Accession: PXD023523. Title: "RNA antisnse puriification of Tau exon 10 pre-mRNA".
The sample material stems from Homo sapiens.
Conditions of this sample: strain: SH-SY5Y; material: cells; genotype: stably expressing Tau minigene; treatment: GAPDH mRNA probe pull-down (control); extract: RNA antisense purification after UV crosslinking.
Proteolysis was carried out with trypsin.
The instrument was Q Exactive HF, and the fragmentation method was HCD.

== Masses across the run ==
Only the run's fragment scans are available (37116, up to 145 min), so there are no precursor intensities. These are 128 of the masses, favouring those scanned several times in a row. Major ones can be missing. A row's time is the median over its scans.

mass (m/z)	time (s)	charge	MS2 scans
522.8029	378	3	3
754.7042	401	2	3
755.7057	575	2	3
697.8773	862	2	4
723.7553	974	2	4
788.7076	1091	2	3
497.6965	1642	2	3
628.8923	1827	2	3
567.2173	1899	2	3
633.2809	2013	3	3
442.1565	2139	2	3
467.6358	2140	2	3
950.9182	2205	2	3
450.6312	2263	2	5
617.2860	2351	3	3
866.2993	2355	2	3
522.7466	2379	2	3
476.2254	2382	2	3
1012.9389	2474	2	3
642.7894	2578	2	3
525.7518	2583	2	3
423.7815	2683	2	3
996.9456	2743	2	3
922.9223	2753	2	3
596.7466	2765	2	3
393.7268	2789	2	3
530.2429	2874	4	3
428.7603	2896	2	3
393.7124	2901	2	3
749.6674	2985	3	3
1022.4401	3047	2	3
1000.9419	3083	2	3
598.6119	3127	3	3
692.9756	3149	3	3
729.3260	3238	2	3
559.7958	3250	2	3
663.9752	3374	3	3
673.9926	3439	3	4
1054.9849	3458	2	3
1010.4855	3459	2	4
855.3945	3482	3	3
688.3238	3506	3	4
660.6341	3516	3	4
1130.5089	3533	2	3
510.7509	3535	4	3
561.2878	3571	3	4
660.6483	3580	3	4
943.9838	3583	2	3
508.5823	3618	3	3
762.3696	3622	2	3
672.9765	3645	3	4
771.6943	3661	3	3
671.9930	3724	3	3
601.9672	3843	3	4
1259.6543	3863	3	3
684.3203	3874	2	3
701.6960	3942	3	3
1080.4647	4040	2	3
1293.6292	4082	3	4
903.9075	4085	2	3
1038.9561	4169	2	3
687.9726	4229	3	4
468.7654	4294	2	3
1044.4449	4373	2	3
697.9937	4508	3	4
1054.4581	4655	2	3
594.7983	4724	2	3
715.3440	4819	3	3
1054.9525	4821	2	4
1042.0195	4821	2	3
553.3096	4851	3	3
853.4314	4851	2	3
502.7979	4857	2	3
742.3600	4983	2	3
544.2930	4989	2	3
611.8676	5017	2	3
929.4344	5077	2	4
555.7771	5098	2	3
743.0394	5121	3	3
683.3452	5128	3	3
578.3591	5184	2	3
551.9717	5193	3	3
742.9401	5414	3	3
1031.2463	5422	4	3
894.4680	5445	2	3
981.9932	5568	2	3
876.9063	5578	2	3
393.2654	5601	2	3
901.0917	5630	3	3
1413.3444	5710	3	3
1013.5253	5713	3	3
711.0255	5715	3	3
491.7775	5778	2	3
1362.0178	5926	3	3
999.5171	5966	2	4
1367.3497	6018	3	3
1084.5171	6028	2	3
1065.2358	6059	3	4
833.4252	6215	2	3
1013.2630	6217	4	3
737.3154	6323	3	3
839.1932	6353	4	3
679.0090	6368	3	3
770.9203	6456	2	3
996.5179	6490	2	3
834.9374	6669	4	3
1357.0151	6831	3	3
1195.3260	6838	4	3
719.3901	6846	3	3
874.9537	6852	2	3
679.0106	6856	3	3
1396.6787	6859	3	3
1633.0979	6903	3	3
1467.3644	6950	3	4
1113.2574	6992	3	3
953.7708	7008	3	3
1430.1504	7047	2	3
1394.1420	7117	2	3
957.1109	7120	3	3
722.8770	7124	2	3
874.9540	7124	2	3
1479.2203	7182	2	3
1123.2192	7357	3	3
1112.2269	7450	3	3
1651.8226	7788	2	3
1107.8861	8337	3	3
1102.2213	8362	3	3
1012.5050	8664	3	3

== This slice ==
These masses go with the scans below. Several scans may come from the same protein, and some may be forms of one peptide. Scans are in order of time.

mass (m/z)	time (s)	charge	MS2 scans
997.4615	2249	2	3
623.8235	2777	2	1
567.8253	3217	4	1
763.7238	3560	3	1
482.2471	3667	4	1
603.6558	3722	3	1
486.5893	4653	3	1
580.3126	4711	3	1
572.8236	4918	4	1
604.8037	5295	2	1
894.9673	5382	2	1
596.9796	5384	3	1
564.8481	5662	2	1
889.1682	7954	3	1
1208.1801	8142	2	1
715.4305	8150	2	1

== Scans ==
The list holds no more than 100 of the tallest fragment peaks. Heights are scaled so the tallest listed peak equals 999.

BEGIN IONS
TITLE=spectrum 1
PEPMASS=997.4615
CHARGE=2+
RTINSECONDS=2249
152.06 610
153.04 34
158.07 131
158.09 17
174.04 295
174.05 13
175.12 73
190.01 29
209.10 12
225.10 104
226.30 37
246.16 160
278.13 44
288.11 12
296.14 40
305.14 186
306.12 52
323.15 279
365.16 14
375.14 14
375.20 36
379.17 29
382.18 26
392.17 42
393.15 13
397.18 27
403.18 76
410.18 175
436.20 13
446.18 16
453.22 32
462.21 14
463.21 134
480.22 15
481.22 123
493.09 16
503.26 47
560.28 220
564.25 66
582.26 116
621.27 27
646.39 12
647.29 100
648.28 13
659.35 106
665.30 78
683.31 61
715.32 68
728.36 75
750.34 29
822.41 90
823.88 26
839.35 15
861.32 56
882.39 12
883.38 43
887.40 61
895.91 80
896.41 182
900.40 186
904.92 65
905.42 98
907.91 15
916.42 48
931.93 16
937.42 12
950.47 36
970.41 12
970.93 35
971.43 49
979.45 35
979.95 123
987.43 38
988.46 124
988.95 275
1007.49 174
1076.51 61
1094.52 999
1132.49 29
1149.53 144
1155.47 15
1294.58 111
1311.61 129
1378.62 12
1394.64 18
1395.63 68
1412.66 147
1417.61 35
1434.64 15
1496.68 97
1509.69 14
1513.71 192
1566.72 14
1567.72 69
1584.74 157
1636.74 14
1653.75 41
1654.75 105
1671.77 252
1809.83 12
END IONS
Plausible peptides:
1. [+43.0058]-TFPTMKM[+15.9949]FEYVRNDR - 15%
2. GGPGGPGGPGGPMGRMGGRGGDR - 10%
3. [+43.0058]-TFPTM[+15.9949]KMFEYVRNDR - 5%
Source protein: Decapping and exoribonuclease protein (DXO, O77932), if the peptide is right
Annotated peaks, assuming the first: p-NH3 2+ at 988.95; y4 at 560.28; b7 at 896.41; p-H2O 2+ at 988.46; y5 at 659.35; y6 at 822.41; y1 at 175.12; y14-H2O 2+ at 916.42; b11-NH3 at 1417.61; b5 at 621.27; y1-NH3 at 158.09; b9-NH3 at 1155.47; b11 at 1434.64

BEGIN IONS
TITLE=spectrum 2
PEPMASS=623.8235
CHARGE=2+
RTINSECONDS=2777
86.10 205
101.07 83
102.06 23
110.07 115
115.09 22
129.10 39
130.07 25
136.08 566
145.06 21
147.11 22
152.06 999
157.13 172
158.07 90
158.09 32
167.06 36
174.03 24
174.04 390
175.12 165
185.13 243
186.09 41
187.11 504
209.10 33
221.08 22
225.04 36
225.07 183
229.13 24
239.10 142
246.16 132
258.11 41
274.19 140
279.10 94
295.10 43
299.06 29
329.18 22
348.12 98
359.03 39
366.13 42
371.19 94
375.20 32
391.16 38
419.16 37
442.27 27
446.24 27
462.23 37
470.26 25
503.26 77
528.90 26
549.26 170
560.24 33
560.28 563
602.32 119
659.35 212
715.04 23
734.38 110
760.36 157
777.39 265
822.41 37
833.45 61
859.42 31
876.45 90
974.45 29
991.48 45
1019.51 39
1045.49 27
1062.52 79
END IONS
Plausible peptides:
1. LAADVGK[+43.0058]SGTER - 90%
Source protein: ADP/ATP translocase 3 (SLC25A6, P12236)
Annotated peaks: y7 at 777.39; b2 at 185.13; immonium L/I at 86.10; a2 at 157.13; y5 at 549.26; y1 at 175.12; y7-NH3 at 760.36; b4 at 371.19; y8 at 876.45; y10 at 1062.52; y9 at 991.48; int AAD at 258.11; y4 at 462.23; y1-NH3 at 158.09; y8-NH3 at 859.42; y9-NH3 at 974.45; a5 at 442.27; y10-NH3 at 1045.49; b5 at 470.26; immonium E at 102.06

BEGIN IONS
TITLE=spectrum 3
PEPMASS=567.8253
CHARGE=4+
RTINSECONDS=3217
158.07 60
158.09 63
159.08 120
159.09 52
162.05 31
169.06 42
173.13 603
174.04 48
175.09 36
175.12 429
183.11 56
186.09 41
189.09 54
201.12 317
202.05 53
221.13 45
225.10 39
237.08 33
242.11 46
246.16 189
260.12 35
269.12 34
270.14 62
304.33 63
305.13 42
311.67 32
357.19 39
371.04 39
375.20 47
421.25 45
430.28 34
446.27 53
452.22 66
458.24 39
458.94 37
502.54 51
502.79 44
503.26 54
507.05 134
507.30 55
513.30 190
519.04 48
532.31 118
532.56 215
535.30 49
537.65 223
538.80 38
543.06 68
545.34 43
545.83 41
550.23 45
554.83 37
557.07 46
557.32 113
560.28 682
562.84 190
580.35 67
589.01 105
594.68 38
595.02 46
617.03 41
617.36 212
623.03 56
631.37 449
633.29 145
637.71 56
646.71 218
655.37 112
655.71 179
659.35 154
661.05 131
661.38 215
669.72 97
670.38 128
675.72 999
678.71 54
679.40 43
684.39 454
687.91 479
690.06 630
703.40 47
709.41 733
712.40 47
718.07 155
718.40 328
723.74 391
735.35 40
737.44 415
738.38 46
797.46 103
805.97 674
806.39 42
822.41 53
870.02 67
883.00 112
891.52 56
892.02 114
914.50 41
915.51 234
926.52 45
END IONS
Plausible peptides:
1. VTSAQK[+43.0058]HVLHVQLNRPNKR - 90%
Source protein: Delta(3,5)-Delta(2,4)-dienoyl-CoA isomerase, mitochondrial (ECH1, Q13011)
Annotated peaks: y13 2+ at 805.97; y17 3+ at 690.06; a2 at 173.13; y11 2+ at 687.91; y10 2+ at 631.37; y1 at 175.12; y12 2+ at 737.44; y18 3+ at 723.74; b2 at 201.12; y13 3+ at 537.65; y16 3+ M+1 at 661.38; y8 2+ at 513.30; y9 2+ at 562.84; y16 3+ at 661.05; int SA at 159.08; y14 2+ M+1 at 892.02; y14-NH3 2+ at 883.00; y13-NH3 2+ at 797.46; y18 4+ at 543.06; y1-NH3 at 158.09; b3-H2O at 270.14; y14 2+ at 891.52; b2-H2O at 183.11; int TS at 189.09; int TSA-H2O at 242.11; y14 3+ M+1 at 595.02; b16 2+ at 926.52; y10 3+ at 421.25; y11-NH3 2+ at 679.40; int SAQK[+43.0058] at 458.24; y14 3+ at 594.68; y11 3+ at 458.94; int TSA at 260.12

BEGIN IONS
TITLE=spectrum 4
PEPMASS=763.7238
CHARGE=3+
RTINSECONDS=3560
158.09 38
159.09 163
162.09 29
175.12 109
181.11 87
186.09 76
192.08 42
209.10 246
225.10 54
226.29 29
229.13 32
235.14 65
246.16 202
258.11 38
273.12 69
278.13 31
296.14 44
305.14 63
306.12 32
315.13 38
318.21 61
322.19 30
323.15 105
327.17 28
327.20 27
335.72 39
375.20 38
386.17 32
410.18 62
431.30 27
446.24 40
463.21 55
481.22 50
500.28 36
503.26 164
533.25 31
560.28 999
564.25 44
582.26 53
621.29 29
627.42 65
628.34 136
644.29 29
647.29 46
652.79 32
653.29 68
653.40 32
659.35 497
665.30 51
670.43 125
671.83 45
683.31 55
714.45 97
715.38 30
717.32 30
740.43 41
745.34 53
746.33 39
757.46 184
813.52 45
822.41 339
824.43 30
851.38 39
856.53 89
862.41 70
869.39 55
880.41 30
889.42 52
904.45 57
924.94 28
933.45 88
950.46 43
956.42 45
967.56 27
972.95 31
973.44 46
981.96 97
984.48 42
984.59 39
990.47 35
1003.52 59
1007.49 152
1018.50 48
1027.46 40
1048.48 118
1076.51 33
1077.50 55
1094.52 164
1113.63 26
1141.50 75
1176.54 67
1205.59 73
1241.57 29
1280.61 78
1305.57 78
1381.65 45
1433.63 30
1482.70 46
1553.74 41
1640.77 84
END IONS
Plausible peptides:
1. TRELQSM[+15.9949]ADQEQVSPAAIK[+43.0058]K - 90%
Source protein: Pyrroline-5-carboxylate reductase 1, mitochondrial (PYCR1, P32322)
Annotated peaks: y15-H2O 2+ at 822.41; y7 at 757.46; y18-H2O 2+ at 1007.49; b5 at 628.34; y6 at 670.43; b9 at 1048.48; y8 at 856.53; b8 at 933.45; b11 at 1305.57; b7 at 862.41; b11 2+ at 653.29; b10 at 1176.54; y2 at 318.21; b9-CH4SO at 984.48; y7-NH3 at 740.43; y9 at 984.59; y6 2+ at 335.72; int ADQ at 315.13; b4 at 500.28; int QEQ at 386.17; y6-NH3 at 653.40; b6 at 715.38; b12 at 1433.63; b12 2+ at 717.32; b11-CH4SO at 1241.57; b11-H2O 2+ at 644.29; int SPAA at 327.17; y9-NH3 at 967.56; y6-NH3 2+ at 327.20; y3 at 431.30; y10 at 1113.63

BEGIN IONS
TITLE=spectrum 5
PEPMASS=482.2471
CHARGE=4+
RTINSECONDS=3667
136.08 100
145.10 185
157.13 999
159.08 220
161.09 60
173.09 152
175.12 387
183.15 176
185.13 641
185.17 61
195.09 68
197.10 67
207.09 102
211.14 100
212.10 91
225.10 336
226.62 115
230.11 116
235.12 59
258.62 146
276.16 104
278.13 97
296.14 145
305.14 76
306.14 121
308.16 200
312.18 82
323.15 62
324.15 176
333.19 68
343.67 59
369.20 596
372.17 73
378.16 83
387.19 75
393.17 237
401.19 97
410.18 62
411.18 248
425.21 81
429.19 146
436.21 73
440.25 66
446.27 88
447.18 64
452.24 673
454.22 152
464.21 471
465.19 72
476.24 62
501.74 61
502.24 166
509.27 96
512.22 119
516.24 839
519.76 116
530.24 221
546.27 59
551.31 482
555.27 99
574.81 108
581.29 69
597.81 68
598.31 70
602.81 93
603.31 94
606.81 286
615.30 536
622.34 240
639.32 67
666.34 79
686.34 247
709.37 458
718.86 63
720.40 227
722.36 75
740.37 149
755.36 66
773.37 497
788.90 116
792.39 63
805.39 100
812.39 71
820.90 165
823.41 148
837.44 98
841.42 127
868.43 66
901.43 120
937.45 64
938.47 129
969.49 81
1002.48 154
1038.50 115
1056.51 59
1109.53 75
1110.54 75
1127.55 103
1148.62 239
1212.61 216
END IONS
Plausible peptides:
1. LATGFSHPLTQSAVM[+15.9949]GHR - 99%
Source protein: Cytochrome b-245 chaperone 1 (CYBC1, Q9BQA9)
Annotated peaks: a2 at 157.13; y4 at 516.24; y4-CH4SO at 452.24; b2 at 185.13; y3 at 369.20; y5 at 615.30; y7 at 773.37; y5-CH4SO at 551.31; y7-CH4SO at 709.37; y1 at 175.12; int SH at 225.10; y11 2+ at 606.81; y6 at 686.34; y6-CH4SO at 622.34; y11-CH4SO at 1148.62; int TGFS at 393.17; int TG at 159.08; y11 at 1212.61; y5 2+ at 308.16; int AT-CO at 145.10; int PL-CO at 183.15; y15 2+ at 820.90; y9 at 1002.48; int AT at 173.09; y4 2+ at 258.62; int GFSH at 429.19; y9-CH4SO at 938.47; y8 at 901.43; int TQ at 230.11; y15-CH4SO 2+ at 788.90; y4-CH4SO 2+ at 226.62; y11-CH4SO 2+ at 574.81; y5-CH4SO 2+ at 276.16; int SH-H2O at 207.09; int PL at 211.14; y8-CH4SO at 837.44; int TQ-H2O at 212.10; y2 at 312.18; y12-H2O 2+ at 666.34; y7 2+ at 387.19; y16 4+ at 436.21; int FSH at 372.17; y15-NH3 2+ at 812.39; y11-H2O 2+ M+1 at 598.31; y16 3+ at 581.29; int GH at 195.09; y11-H2O 2+ at 597.81; int SH-CO at 197.10; int PLTQ at 440.25; y7-H2O at 755.36; y13 2+ at 718.86; y14 2+ at 792.39; y9 2+ at 501.74; int HP at 235.12; y6 2+ at 343.67

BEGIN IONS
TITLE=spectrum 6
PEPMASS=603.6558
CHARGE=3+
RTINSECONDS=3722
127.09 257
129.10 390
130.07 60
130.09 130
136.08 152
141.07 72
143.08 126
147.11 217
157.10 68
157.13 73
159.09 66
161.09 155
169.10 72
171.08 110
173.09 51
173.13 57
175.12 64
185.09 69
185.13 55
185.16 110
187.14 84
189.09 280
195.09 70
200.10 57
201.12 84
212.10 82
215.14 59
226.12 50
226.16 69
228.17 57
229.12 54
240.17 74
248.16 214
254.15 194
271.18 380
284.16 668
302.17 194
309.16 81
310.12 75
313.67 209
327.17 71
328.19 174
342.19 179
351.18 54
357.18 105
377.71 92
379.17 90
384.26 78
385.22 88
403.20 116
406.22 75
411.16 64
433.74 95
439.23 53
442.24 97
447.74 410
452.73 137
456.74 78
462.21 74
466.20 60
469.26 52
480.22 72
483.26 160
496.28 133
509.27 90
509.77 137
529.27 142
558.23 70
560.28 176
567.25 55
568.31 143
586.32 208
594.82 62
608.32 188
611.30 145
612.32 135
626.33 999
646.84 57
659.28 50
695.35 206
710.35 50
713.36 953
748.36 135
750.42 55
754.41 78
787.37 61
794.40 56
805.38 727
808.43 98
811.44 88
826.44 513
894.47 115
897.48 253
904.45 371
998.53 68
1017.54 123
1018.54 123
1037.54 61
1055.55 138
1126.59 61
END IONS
Plausible peptides:
1. [+43.0058]-VKLDSPAGTALSPSGHTK - 85%
Source protein: Pyrroline-5-carboxylate reductase 1, mitochondrial (PYCR1, P32322)
Annotated peaks: y6 at 626.33; y7 at 713.36; y8 at 826.44; b9-H2O 2+ at 447.74; y1-H2O at 129.10; b2 at 271.18; b2-H2O 2+ at 127.09; y9 at 897.48; y1 at 147.11; y2 at 248.16; y6 2+ at 313.67; b5 at 586.32; y7-H2O at 695.35; b2-NH3 at 254.15; y6-H2O at 608.32; b6 2+ at 342.19; b10-H2O 2+ at 483.26; b5-H2O at 568.31; y5 at 529.27; y11 at 1055.55; y13 2+ at 612.32; y1-NH3 at 130.09; b1 at 143.08; b9-H2O at 894.47; y7 2+ at 357.18; y8-H2O at 808.43; y4 at 442.24; b7 2+ at 377.71; int PSGH at 379.17; b8 at 811.44; y3 at 385.22; int LS at 201.12; b3 at 384.26; b9 2+ at 456.74; b7 at 754.41; b8 2+ at 406.22; int AL-CO at 157.13; int PSGHT at 480.22; int PA at 169.10; int PAGT at 327.17; int GH at 195.09; int SP at 185.09; y10 at 998.53; int SP-CO at 157.10; y11-H2O at 1037.54; y12 at 1126.59; int LS-CO at 173.13; y14-H2O 2+ at 646.84; b8-NH3 at 794.40; int AL at 185.13; int LD at 229.12; int TA at 173.09; int PAG at 226.12

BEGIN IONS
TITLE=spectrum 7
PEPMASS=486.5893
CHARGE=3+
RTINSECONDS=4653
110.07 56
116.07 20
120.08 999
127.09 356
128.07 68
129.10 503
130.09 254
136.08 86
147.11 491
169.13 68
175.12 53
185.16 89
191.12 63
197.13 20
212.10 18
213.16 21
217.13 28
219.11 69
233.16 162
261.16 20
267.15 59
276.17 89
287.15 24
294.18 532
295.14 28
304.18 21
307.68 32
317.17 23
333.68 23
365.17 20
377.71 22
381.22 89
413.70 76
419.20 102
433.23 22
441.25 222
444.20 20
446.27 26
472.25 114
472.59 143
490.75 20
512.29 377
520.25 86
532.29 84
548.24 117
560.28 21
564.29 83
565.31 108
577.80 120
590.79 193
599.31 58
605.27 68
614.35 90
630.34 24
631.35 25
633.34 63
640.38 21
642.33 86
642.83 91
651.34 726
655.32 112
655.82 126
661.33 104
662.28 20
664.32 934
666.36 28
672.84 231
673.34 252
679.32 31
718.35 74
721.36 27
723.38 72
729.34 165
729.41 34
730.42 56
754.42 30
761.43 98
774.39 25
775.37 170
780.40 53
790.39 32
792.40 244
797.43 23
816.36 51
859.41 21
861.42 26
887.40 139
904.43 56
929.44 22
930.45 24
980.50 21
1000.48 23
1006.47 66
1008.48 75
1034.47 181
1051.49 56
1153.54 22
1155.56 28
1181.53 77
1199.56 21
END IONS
Plausible peptides:
1. IFRDEGGK[+43.0058]AFFK - 90%
Source protein: ADP/ATP translocase 3 (SLC25A6, P12236)
Annotated peaks: immonium F at 120.08; y11-NH3 2+ at 664.32; y2 at 294.18; y1-H2O at 129.10; y1 at 147.11; y4 at 512.29; y1-NH3 at 130.09; y11 2+ M+1 at 673.34; y11 2+ at 672.84; y3 at 441.25; y10-NH3 2+ at 590.79; b7 at 775.37; a2 at 233.16; int FRDE at 548.24; b5 at 661.33; int FRD at 419.20; y2-H2O at 276.17; b4 at 532.29; b6 at 718.35; y6-NH3 at 723.38; int AF at 219.11; int AF-CO at 191.12; a5 at 633.34; int FF-CO at 267.15; y10 2+ at 599.31; y7-NH3 at 780.40; y5-NH3 at 666.36; int FF at 295.14; b8-NH3 M+1 at 930.45; y5-NH3 2+ at 333.68; b9-NH3 at 1000.48; y7 at 797.43; b8-NH3 at 929.44; int FR at 304.18; b2 at 261.16

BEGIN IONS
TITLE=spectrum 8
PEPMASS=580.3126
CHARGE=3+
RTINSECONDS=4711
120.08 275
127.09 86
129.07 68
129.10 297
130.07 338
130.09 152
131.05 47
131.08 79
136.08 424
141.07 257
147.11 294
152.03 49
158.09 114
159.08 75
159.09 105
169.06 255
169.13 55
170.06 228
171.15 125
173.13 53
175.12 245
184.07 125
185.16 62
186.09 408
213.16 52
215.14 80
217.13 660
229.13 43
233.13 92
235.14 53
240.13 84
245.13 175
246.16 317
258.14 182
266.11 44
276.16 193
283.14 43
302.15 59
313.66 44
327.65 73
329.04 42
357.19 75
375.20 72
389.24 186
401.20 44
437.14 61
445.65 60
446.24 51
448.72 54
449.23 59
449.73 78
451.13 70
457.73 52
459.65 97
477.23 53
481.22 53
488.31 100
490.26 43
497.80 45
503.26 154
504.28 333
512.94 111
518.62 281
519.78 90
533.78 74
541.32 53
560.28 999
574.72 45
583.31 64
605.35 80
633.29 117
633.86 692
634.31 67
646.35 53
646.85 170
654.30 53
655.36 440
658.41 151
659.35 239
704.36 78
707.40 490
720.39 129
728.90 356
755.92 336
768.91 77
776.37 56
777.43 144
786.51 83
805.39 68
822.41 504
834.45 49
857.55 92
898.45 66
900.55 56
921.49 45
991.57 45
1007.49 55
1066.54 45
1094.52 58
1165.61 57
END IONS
Plausible peptides: not identified

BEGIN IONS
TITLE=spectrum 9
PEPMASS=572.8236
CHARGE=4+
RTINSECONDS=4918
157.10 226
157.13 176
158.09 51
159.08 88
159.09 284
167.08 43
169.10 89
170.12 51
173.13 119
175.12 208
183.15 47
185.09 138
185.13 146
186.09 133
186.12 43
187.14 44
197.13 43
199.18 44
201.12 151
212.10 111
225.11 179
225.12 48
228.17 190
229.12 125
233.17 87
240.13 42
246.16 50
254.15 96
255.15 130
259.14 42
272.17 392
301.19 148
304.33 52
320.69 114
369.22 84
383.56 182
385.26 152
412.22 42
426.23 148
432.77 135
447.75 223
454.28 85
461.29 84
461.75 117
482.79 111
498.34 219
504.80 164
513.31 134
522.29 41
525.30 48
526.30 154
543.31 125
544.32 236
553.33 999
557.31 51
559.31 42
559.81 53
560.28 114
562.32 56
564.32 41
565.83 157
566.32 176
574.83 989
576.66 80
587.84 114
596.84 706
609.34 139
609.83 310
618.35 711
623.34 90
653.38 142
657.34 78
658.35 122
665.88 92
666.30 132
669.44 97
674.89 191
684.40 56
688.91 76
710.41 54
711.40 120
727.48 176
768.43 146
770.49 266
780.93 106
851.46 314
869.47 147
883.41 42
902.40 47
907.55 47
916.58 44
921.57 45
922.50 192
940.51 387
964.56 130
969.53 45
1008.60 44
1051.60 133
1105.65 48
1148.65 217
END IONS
Plausible peptides:
1. VKLDSPAGTALSPSGHTK[+43.0058]LLPR - 90%
Source protein: Pyrroline-5-carboxylate reductase 1, mitochondrial (PYCR1, P32322)
Annotated peaks: y10 2+ at 574.83; y11 2+ at 618.35; y2 at 272.17; b10 at 940.51; b9-H2O at 851.46; y11-NH3 2+ at 609.83; y6 at 770.49; int SP-CO at 157.10; y4 at 498.34; y10 at 1148.65; y1 at 175.12; b10-H2O at 922.50; y12 2+ at 674.89; b2 at 228.17; y10 3+ at 383.56; int AL-CO at 157.13; y10-NH3 2+ at 566.32; y10-H2O 2+ at 565.83; y9 2+ at 526.30; y3 at 385.26; int LS at 201.12; b9-H2O 2+ at 426.23; b9 at 869.47; b8 at 768.43; int AL at 185.13; y11-H2O 2+ at 609.34; int SP at 185.09; y9 at 1051.60; y2-NH3 at 255.15; y8 at 964.56; b5 at 543.31; int LD at 229.12; b7 at 711.40; int LS-CO at 173.13; b10-H2O 2+ at 461.75; b6 2+ at 320.69; y8 2+ at 482.79; y15-NH3 2+ at 780.93; y5 at 669.44; y12-H2O 2+ at 665.88; b6-NH3 at 623.34; int PA at 169.10; int GT at 159.08; y7 2+ at 454.28; y13 2+ at 710.41; y1-NH3 at 158.09; b5-H2O at 525.30; y7 at 907.55; int SP-H2O at 167.08

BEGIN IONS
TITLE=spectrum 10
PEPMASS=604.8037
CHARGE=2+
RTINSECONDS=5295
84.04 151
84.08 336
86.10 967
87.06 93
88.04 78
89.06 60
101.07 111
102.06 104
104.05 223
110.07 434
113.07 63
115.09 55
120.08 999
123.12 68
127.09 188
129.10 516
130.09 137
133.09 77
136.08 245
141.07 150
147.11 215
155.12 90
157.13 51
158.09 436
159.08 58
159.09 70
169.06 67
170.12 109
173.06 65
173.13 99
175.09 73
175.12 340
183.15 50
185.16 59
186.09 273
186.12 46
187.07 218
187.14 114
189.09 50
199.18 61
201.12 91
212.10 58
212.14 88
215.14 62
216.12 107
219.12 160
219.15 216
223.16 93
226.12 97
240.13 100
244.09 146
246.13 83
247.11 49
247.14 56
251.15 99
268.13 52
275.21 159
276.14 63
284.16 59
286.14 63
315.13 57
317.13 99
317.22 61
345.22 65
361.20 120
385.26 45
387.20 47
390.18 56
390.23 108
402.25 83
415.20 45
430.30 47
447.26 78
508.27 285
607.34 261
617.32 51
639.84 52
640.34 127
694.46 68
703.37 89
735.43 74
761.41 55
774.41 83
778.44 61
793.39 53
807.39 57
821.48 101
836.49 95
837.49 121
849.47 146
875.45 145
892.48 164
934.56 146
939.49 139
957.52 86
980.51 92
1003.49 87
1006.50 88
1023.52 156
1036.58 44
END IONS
Plausible peptides:
1. NAMNK[+43.0058]VFWR - 90%
Source protein: Delta(3,5)-Delta(2,4)-dienoyl-CoA isomerase, mitochondrial (ECH1, Q13011)
Annotated peaks: immonium F at 120.08; a2 at 158.09; y1 at 175.12; y3 at 508.27; b2 at 186.09; y4 at 607.34; immonium M at 104.05; y6 at 892.48; y7 at 1023.52; y6-NH3 at 875.45; y2 at 361.20; b3 at 317.13; a1 at 87.06; y7-NH3 at 1006.50; immonium W at 159.09; b2-NH3 at 169.06; y5 at 778.44; y5-NH3 at 761.41

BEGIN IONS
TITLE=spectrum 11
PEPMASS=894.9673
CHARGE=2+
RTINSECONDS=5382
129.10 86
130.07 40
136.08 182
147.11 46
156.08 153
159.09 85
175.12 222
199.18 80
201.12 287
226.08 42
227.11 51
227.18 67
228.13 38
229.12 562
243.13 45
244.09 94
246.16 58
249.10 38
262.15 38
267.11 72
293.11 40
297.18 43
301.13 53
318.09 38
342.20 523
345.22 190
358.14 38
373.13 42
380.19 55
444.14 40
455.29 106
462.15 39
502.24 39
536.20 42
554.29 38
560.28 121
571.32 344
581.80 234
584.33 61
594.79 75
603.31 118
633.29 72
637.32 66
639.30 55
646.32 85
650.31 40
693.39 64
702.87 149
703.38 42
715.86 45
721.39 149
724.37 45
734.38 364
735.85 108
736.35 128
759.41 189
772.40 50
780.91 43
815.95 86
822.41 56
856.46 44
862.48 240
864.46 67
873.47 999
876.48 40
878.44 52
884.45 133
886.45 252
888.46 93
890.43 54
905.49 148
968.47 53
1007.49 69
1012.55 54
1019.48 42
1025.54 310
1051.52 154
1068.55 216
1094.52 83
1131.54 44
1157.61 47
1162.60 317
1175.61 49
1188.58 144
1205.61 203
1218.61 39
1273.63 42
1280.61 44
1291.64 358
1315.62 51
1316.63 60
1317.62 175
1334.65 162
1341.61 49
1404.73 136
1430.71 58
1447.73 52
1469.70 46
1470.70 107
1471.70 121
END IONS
Plausible peptides:
1. DILIEHYK[+43.0058]YPEGIR - 90%
Source protein: 5'-nucleotidase domain-containing protein 2 (NT5DC2, Q9H857)
Annotated peaks: b2 at 229.12; b3 at 342.20; y6 at 734.38; y5 at 571.32; a2 at 201.12; p-NH3 2+ at 886.45; y1 at 175.12; y8 at 1068.55; y9 at 1205.61; y3 at 345.22; immonium Y at 136.08; y10-NH3 at 1317.62; y10 at 1334.65; y8-NH3 at 1051.52; b6 at 721.39; y7 at 905.49; y9-NH3 at 1188.58; b7 at 884.45; y9 2+ at 603.31; b4 at 455.29; y7-NH3 at 888.46; int IL-CO at 199.18; y9-NH3 2+ at 594.79; int EH at 267.11; int IL at 227.18; a6 at 693.39; b5 at 584.33; y11-NH3 at 1430.71; int IEH at 380.19; int HY at 301.13; y11 at 1447.73; y12-NH3 2+ at 772.40; int IE at 243.13; y11-NH3 2+ at 715.86; y11 2+ at 724.37; a7 at 856.46; y12 2+ at 780.91; b6-H2O at 703.38; b9 at 1218.61; y5-NH3 at 554.29; int EH-H2O at 249.10

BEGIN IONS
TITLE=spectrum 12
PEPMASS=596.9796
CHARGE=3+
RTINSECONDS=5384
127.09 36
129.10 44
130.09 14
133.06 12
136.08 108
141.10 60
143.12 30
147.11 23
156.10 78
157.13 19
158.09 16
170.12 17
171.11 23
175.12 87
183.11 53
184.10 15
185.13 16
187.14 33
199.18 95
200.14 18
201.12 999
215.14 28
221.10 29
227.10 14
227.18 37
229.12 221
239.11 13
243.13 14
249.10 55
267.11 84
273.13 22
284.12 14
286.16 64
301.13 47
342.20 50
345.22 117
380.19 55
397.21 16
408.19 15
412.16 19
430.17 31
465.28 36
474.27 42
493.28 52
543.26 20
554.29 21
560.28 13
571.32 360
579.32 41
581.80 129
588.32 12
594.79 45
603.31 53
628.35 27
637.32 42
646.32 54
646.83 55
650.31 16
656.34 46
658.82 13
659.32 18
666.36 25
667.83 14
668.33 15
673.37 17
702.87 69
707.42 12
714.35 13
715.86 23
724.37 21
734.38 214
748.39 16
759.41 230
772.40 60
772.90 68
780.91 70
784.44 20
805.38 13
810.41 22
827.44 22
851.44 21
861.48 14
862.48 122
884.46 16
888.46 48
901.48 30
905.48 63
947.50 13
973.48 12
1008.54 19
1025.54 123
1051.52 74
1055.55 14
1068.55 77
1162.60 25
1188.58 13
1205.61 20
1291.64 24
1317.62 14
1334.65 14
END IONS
Same neutral mass as scan 11, at another charge and at about the same time. Recurring here: scan 11's y6, y7, y8, y9, y9 2+, y10, y11 2+ and y12 2+.
Plausible peptides:
1. DILIEHYK[+43.0058]YPEGIR - 90%
Source protein: 5'-nucleotidase domain-containing protein 2 (NT5DC2, Q9H857)
Annotated peaks: a2 at 201.12; y5 at 571.32; b2 at 229.12; y6 at 734.38; y3 at 345.22; immonium Y at 136.08; int IL-CO at 199.18; y1 at 175.12; int EH at 267.11; y8 at 1068.55; y8-NH3 at 1051.52; y12 2+ at 780.91; y12-NH3 2+ M+1 at 772.90; y5 2+ at 286.16; y7 at 905.48; y12-NH3 2+ at 772.40; int EH-H2O at 249.10; int IEH at 380.19; y9 2+ at 603.31; int LIEH at 493.28; b3 at 342.20; y7-NH3 at 888.46; int HY at 301.13; y9-NH3 2+ at 594.79; y4 at 474.27; int IL at 227.18; int EHY at 430.17; int GI-CO at 143.12; int IE-CO at 215.14; y11-NH3 2+ at 715.86; int GI at 171.11; int HY-CO at 273.13; y11 2+ at 724.37; y5-NH3 at 554.29; y9 at 1205.61; int IEHY at 543.26; int EHY-H2O at 412.16; y10-NH3 2+ at 659.32; b7 at 884.46; int PEGI at 397.21; y1-NH3 at 158.09; y10 2+ M+1 at 668.33; int IE at 243.13; y10 2+ at 667.83; b8 at 1055.55; int PE at 227.10; int PEG at 284.12; y10-NH3 at 1317.62; y10 at 1334.65; int EH-CO at 239.11; y9-NH3 at 1188.58; y10-H2O 2+ at 658.82

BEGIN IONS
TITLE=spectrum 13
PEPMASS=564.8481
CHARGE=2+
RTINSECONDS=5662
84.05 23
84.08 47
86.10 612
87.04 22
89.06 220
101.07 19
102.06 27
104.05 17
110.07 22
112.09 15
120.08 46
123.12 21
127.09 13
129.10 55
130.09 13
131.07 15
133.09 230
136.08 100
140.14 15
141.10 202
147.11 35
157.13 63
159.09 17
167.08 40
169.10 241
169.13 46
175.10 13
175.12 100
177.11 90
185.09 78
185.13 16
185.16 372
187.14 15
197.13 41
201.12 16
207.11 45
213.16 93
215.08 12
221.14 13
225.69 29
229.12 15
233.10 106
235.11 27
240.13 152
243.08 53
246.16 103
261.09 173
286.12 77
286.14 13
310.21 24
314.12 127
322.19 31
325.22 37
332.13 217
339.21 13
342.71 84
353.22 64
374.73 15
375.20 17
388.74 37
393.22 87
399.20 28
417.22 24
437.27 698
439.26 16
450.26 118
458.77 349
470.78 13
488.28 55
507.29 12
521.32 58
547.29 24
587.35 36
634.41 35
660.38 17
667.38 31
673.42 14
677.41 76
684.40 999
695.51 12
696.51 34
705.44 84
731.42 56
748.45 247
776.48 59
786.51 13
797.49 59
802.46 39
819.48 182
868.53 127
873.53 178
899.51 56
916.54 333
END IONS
Plausible peptides:
1. VIPAALK[+43.0058]AFR - 55%
Source protein: Haloacid dehalogenase-like hydrolase domain-containing 5 (HDHD5, Q9BXW7), if the peptide is right
Annotated peaks: immonium L/I at 86.10; a2 at 185.16; y8 2+ at 458.77; y8 at 916.54; y6 at 748.45; y7 at 819.48; int PAA at 240.13; y8-NH3 2+ at 450.26; y1 at 175.12; b2 at 213.16; y3 at 393.22; y5 at 677.41; int IPAA at 353.22; y6-NH3 at 731.42; y8-NH3 at 899.51; immonium F at 120.08; y7-NH3 at 802.46; y2 at 322.19; b3 at 310.21; y4-NH3 at 547.29; y5-NH3 at 660.38; immonium R-NH3 at 112.09; y6 2+ at 374.73; y5 2+ at 339.21

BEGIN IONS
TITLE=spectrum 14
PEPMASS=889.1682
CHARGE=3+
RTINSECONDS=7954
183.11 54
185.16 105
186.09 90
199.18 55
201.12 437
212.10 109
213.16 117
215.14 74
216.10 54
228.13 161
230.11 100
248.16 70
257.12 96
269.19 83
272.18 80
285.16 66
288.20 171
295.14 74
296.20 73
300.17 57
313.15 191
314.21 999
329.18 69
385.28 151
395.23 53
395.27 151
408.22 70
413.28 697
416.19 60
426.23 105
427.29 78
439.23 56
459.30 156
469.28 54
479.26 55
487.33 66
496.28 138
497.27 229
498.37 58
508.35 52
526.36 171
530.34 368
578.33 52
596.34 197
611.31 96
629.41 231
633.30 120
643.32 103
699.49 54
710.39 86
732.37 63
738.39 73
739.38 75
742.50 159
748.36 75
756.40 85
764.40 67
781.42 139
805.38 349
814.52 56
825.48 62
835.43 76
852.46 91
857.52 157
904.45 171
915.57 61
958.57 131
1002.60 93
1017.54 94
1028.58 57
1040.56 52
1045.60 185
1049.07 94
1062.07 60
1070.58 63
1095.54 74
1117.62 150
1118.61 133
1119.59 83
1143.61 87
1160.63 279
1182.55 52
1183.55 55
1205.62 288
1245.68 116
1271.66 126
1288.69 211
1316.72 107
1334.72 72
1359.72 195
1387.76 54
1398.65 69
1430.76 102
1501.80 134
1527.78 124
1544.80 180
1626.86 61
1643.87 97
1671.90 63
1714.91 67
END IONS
Plausible peptides:
1. SLLVIPNTLAVNAAQDSTDLVAK[+43.0058]LR - 90%
Source protein: T-complex protein 1 subunit alpha (TCP1, P17987)
Annotated peaks: b3 at 314.21; b4 at 413.28; b2 at 201.12; y4 at 530.34; y10 at 1160.63; y5 at 629.41; int PNTLA at 497.27; y11 at 1288.69; int PNTLAV at 596.34; y12 at 1359.72; int PNT at 313.15; y9 at 1045.60; y14 at 1544.80; b5 at 526.36; y2 at 288.20; y6 at 742.50; y7 at 857.52; y3 at 459.30; b4-H2O at 395.27; a4 at 385.28; y21-NH3 2+ at 1118.61; y8 at 958.57; y11-NH3 at 1271.66; y14-NH3 at 1527.78; int LV at 213.16; int PN at 212.10; int IPNT at 426.23; int LV-CO at 185.16; y13 at 1430.76; y15 at 1643.87; int NAA at 257.12; int NA at 186.09; y10-NH3 at 1143.61; int PNT-H2O at 295.14; int TL at 215.14; b3-H2O at 296.20; int NTL at 329.18; y14-NH3 2+ at 764.40; y16 at 1714.91; int AVN at 285.16; y20 2+ at 1070.58; y15-NH3 at 1626.86; y20-NH3 2+ at 1062.07; a5 at 498.37; y9-NH3 at 1028.58; int NT at 216.10; b2-H2O at 183.11; b5-H2O at 508.35

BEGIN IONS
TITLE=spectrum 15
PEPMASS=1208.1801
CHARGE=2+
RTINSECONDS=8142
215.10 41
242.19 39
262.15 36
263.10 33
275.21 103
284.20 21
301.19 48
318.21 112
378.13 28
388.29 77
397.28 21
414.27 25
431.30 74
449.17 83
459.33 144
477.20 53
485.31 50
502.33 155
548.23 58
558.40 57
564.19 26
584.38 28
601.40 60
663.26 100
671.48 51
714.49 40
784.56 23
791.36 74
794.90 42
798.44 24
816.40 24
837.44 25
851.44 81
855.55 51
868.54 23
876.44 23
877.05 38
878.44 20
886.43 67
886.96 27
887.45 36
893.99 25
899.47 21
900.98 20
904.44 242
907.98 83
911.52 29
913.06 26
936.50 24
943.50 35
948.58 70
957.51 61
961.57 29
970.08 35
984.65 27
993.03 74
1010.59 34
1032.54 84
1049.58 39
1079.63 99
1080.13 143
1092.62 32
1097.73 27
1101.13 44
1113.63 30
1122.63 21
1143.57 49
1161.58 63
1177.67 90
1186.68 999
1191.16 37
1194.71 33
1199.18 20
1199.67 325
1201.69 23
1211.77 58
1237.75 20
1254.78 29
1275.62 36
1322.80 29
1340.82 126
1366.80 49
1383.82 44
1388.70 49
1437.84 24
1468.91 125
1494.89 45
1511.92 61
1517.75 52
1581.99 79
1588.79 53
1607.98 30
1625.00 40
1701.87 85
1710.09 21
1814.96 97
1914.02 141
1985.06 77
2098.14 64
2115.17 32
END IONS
Plausible peptides:
1. LITEALSVSQERVGMSLVALKK[+43.0058] - 40%
Source protein: Histone H1t (H1-6, P22492), if the peptide is right
Annotated peaks: p-NH3 2+ at 1199.67; y4 at 502.33; b18 at 1914.02; y2 at 318.21; b17 at 1814.96; b16 at 1701.87; b17 2+ at 907.98; b16 2+ at 851.44; b19 at 1985.06; y3 at 431.30; b19 2+ at 993.03; b20 at 2098.14; b18 2+ at 957.51; y5 at 601.40; y4-NH3 at 485.31; y2-NH3 at 301.19; y6 at 714.49; b20 2+ at 1049.58; b21 2+ at 1113.63; y5-NH3 at 584.38; y3-NH3 at 414.27; int LVA at 284.20; b17-NH3 2+ at 899.47; int LVAL at 397.28; p-H2O 2+ at 1199.18

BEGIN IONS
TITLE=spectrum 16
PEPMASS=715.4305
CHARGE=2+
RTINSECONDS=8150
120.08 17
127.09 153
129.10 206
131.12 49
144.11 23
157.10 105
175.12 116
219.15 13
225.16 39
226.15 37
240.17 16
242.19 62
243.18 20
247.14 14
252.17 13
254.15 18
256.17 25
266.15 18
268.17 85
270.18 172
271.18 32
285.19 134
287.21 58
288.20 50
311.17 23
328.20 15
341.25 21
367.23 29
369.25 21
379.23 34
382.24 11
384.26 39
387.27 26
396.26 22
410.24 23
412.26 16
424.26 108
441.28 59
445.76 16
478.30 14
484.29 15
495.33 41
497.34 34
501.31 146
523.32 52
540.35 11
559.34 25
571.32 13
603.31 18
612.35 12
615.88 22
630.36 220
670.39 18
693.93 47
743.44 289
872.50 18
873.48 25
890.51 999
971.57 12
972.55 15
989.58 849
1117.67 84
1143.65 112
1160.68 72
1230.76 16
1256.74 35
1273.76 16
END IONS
Plausible peptides:
1. GVLK[+43.0058]VFLENVIR - 90%
Source protein: Histone H4 (H4C1, P62805)
Annotated peaks: y7 at 890.51; y8 at 989.58; y6 at 743.44; y5 at 630.36; a2 at 129.10; b3 at 270.18; y4 at 501.31; int LK[+43.0058] at 285.19; y1 at 175.12; y9-NH3 at 1143.65; b4-NH3 at 424.26; b2 at 157.10; y9 at 1160.68; a3 at 242.19; b4 at 441.28; b5-NH3 at 523.32; y2 at 288.20; int VLK[+43.0058] at 384.26; y10-NH3 at 1256.74; y2-NH3 at 271.18; y3 at 387.27; y7-NH3 at 873.48; y7-H2O at 872.50; b6-NH3 at 670.39; immonium F at 120.08; y7 2+ at 445.76; y10 at 1273.76; y8-NH3 at 972.55; y4-NH3 at 484.29; int VF at 247.14; b3-H2O at 252.17; int VF-CO at 219.15; y8-H2O at 971.57; y5-H2O at 612.35; b5 at 540.35

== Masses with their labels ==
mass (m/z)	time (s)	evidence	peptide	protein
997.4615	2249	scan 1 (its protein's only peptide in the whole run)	[+43.0058]-TFPTMKM[+15.9949]FEYVRNDR (only a guess)	DXO, if the peptide is right (rests on one peptide)
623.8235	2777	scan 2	LAADVGK[+43.0058]SGTER	SLC25A6
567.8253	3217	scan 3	VTSAQK[+43.0058]HVLHVQLNRPNKR	ECH1
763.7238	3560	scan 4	TRELQSM[+15.9949]ADQEQVSPAAIK[+43.0058]K	PYCR1
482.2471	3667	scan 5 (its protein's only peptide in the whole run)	LATGFSHPLTQSAVM[+15.9949]GHR	CYBC1 (rests on one peptide)
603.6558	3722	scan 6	[+43.0058]-VKLDSPAGTALSPSGHTK	PYCR1
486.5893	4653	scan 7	IFRDEGGK[+43.0058]AFFK	SLC25A6
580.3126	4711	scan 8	unassigned	-
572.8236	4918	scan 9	VKLDSPAGTALSPSGHTK[+43.0058]LLPR	PYCR1
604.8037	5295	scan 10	NAMNK[+43.0058]VFWR	ECH1
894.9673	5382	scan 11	DILIEHYK[+43.0058]YPEGIR	NT5DC2
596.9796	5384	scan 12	DILIEHYK[+43.0058]YPEGIR	NT5DC2
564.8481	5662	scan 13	VIPAALK[+43.0058]AFR (uncertain)	HDHD5, if the peptide is right
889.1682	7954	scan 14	SLLVIPNTLAVNAAQDSTDLVAK[+43.0058]LR	TCP1
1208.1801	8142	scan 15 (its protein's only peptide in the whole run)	LITEALSVSQERVGMSLVALKK[+43.0058] (only a guess)	H1-6, if the peptide is right (rests on one peptide)
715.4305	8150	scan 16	GVLK[+43.0058]VFLENVIR	H4C1

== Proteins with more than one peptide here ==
- Scans 2 and 7: 2 peptides of ADP/ATP translocase 3 (SLC25A6, P12236). These scans cover residues 141-152 and 261-272 of its 298 residues.
- Scans 3 and 10: 2 peptides of Delta(3,5)-Delta(2,4)-dienoyl-CoA isomerase, mitochondrial (ECH1, Q13011). These scans cover residues 60-87 of its 328 residues.
- Scans 4, 6 and 9: 3 peptides of Pyrroline-5-carboxylate reductase 1, mitochondrial (PYCR1, P32322). These scans cover residues 265-284 and 290-311 of its 319 residues.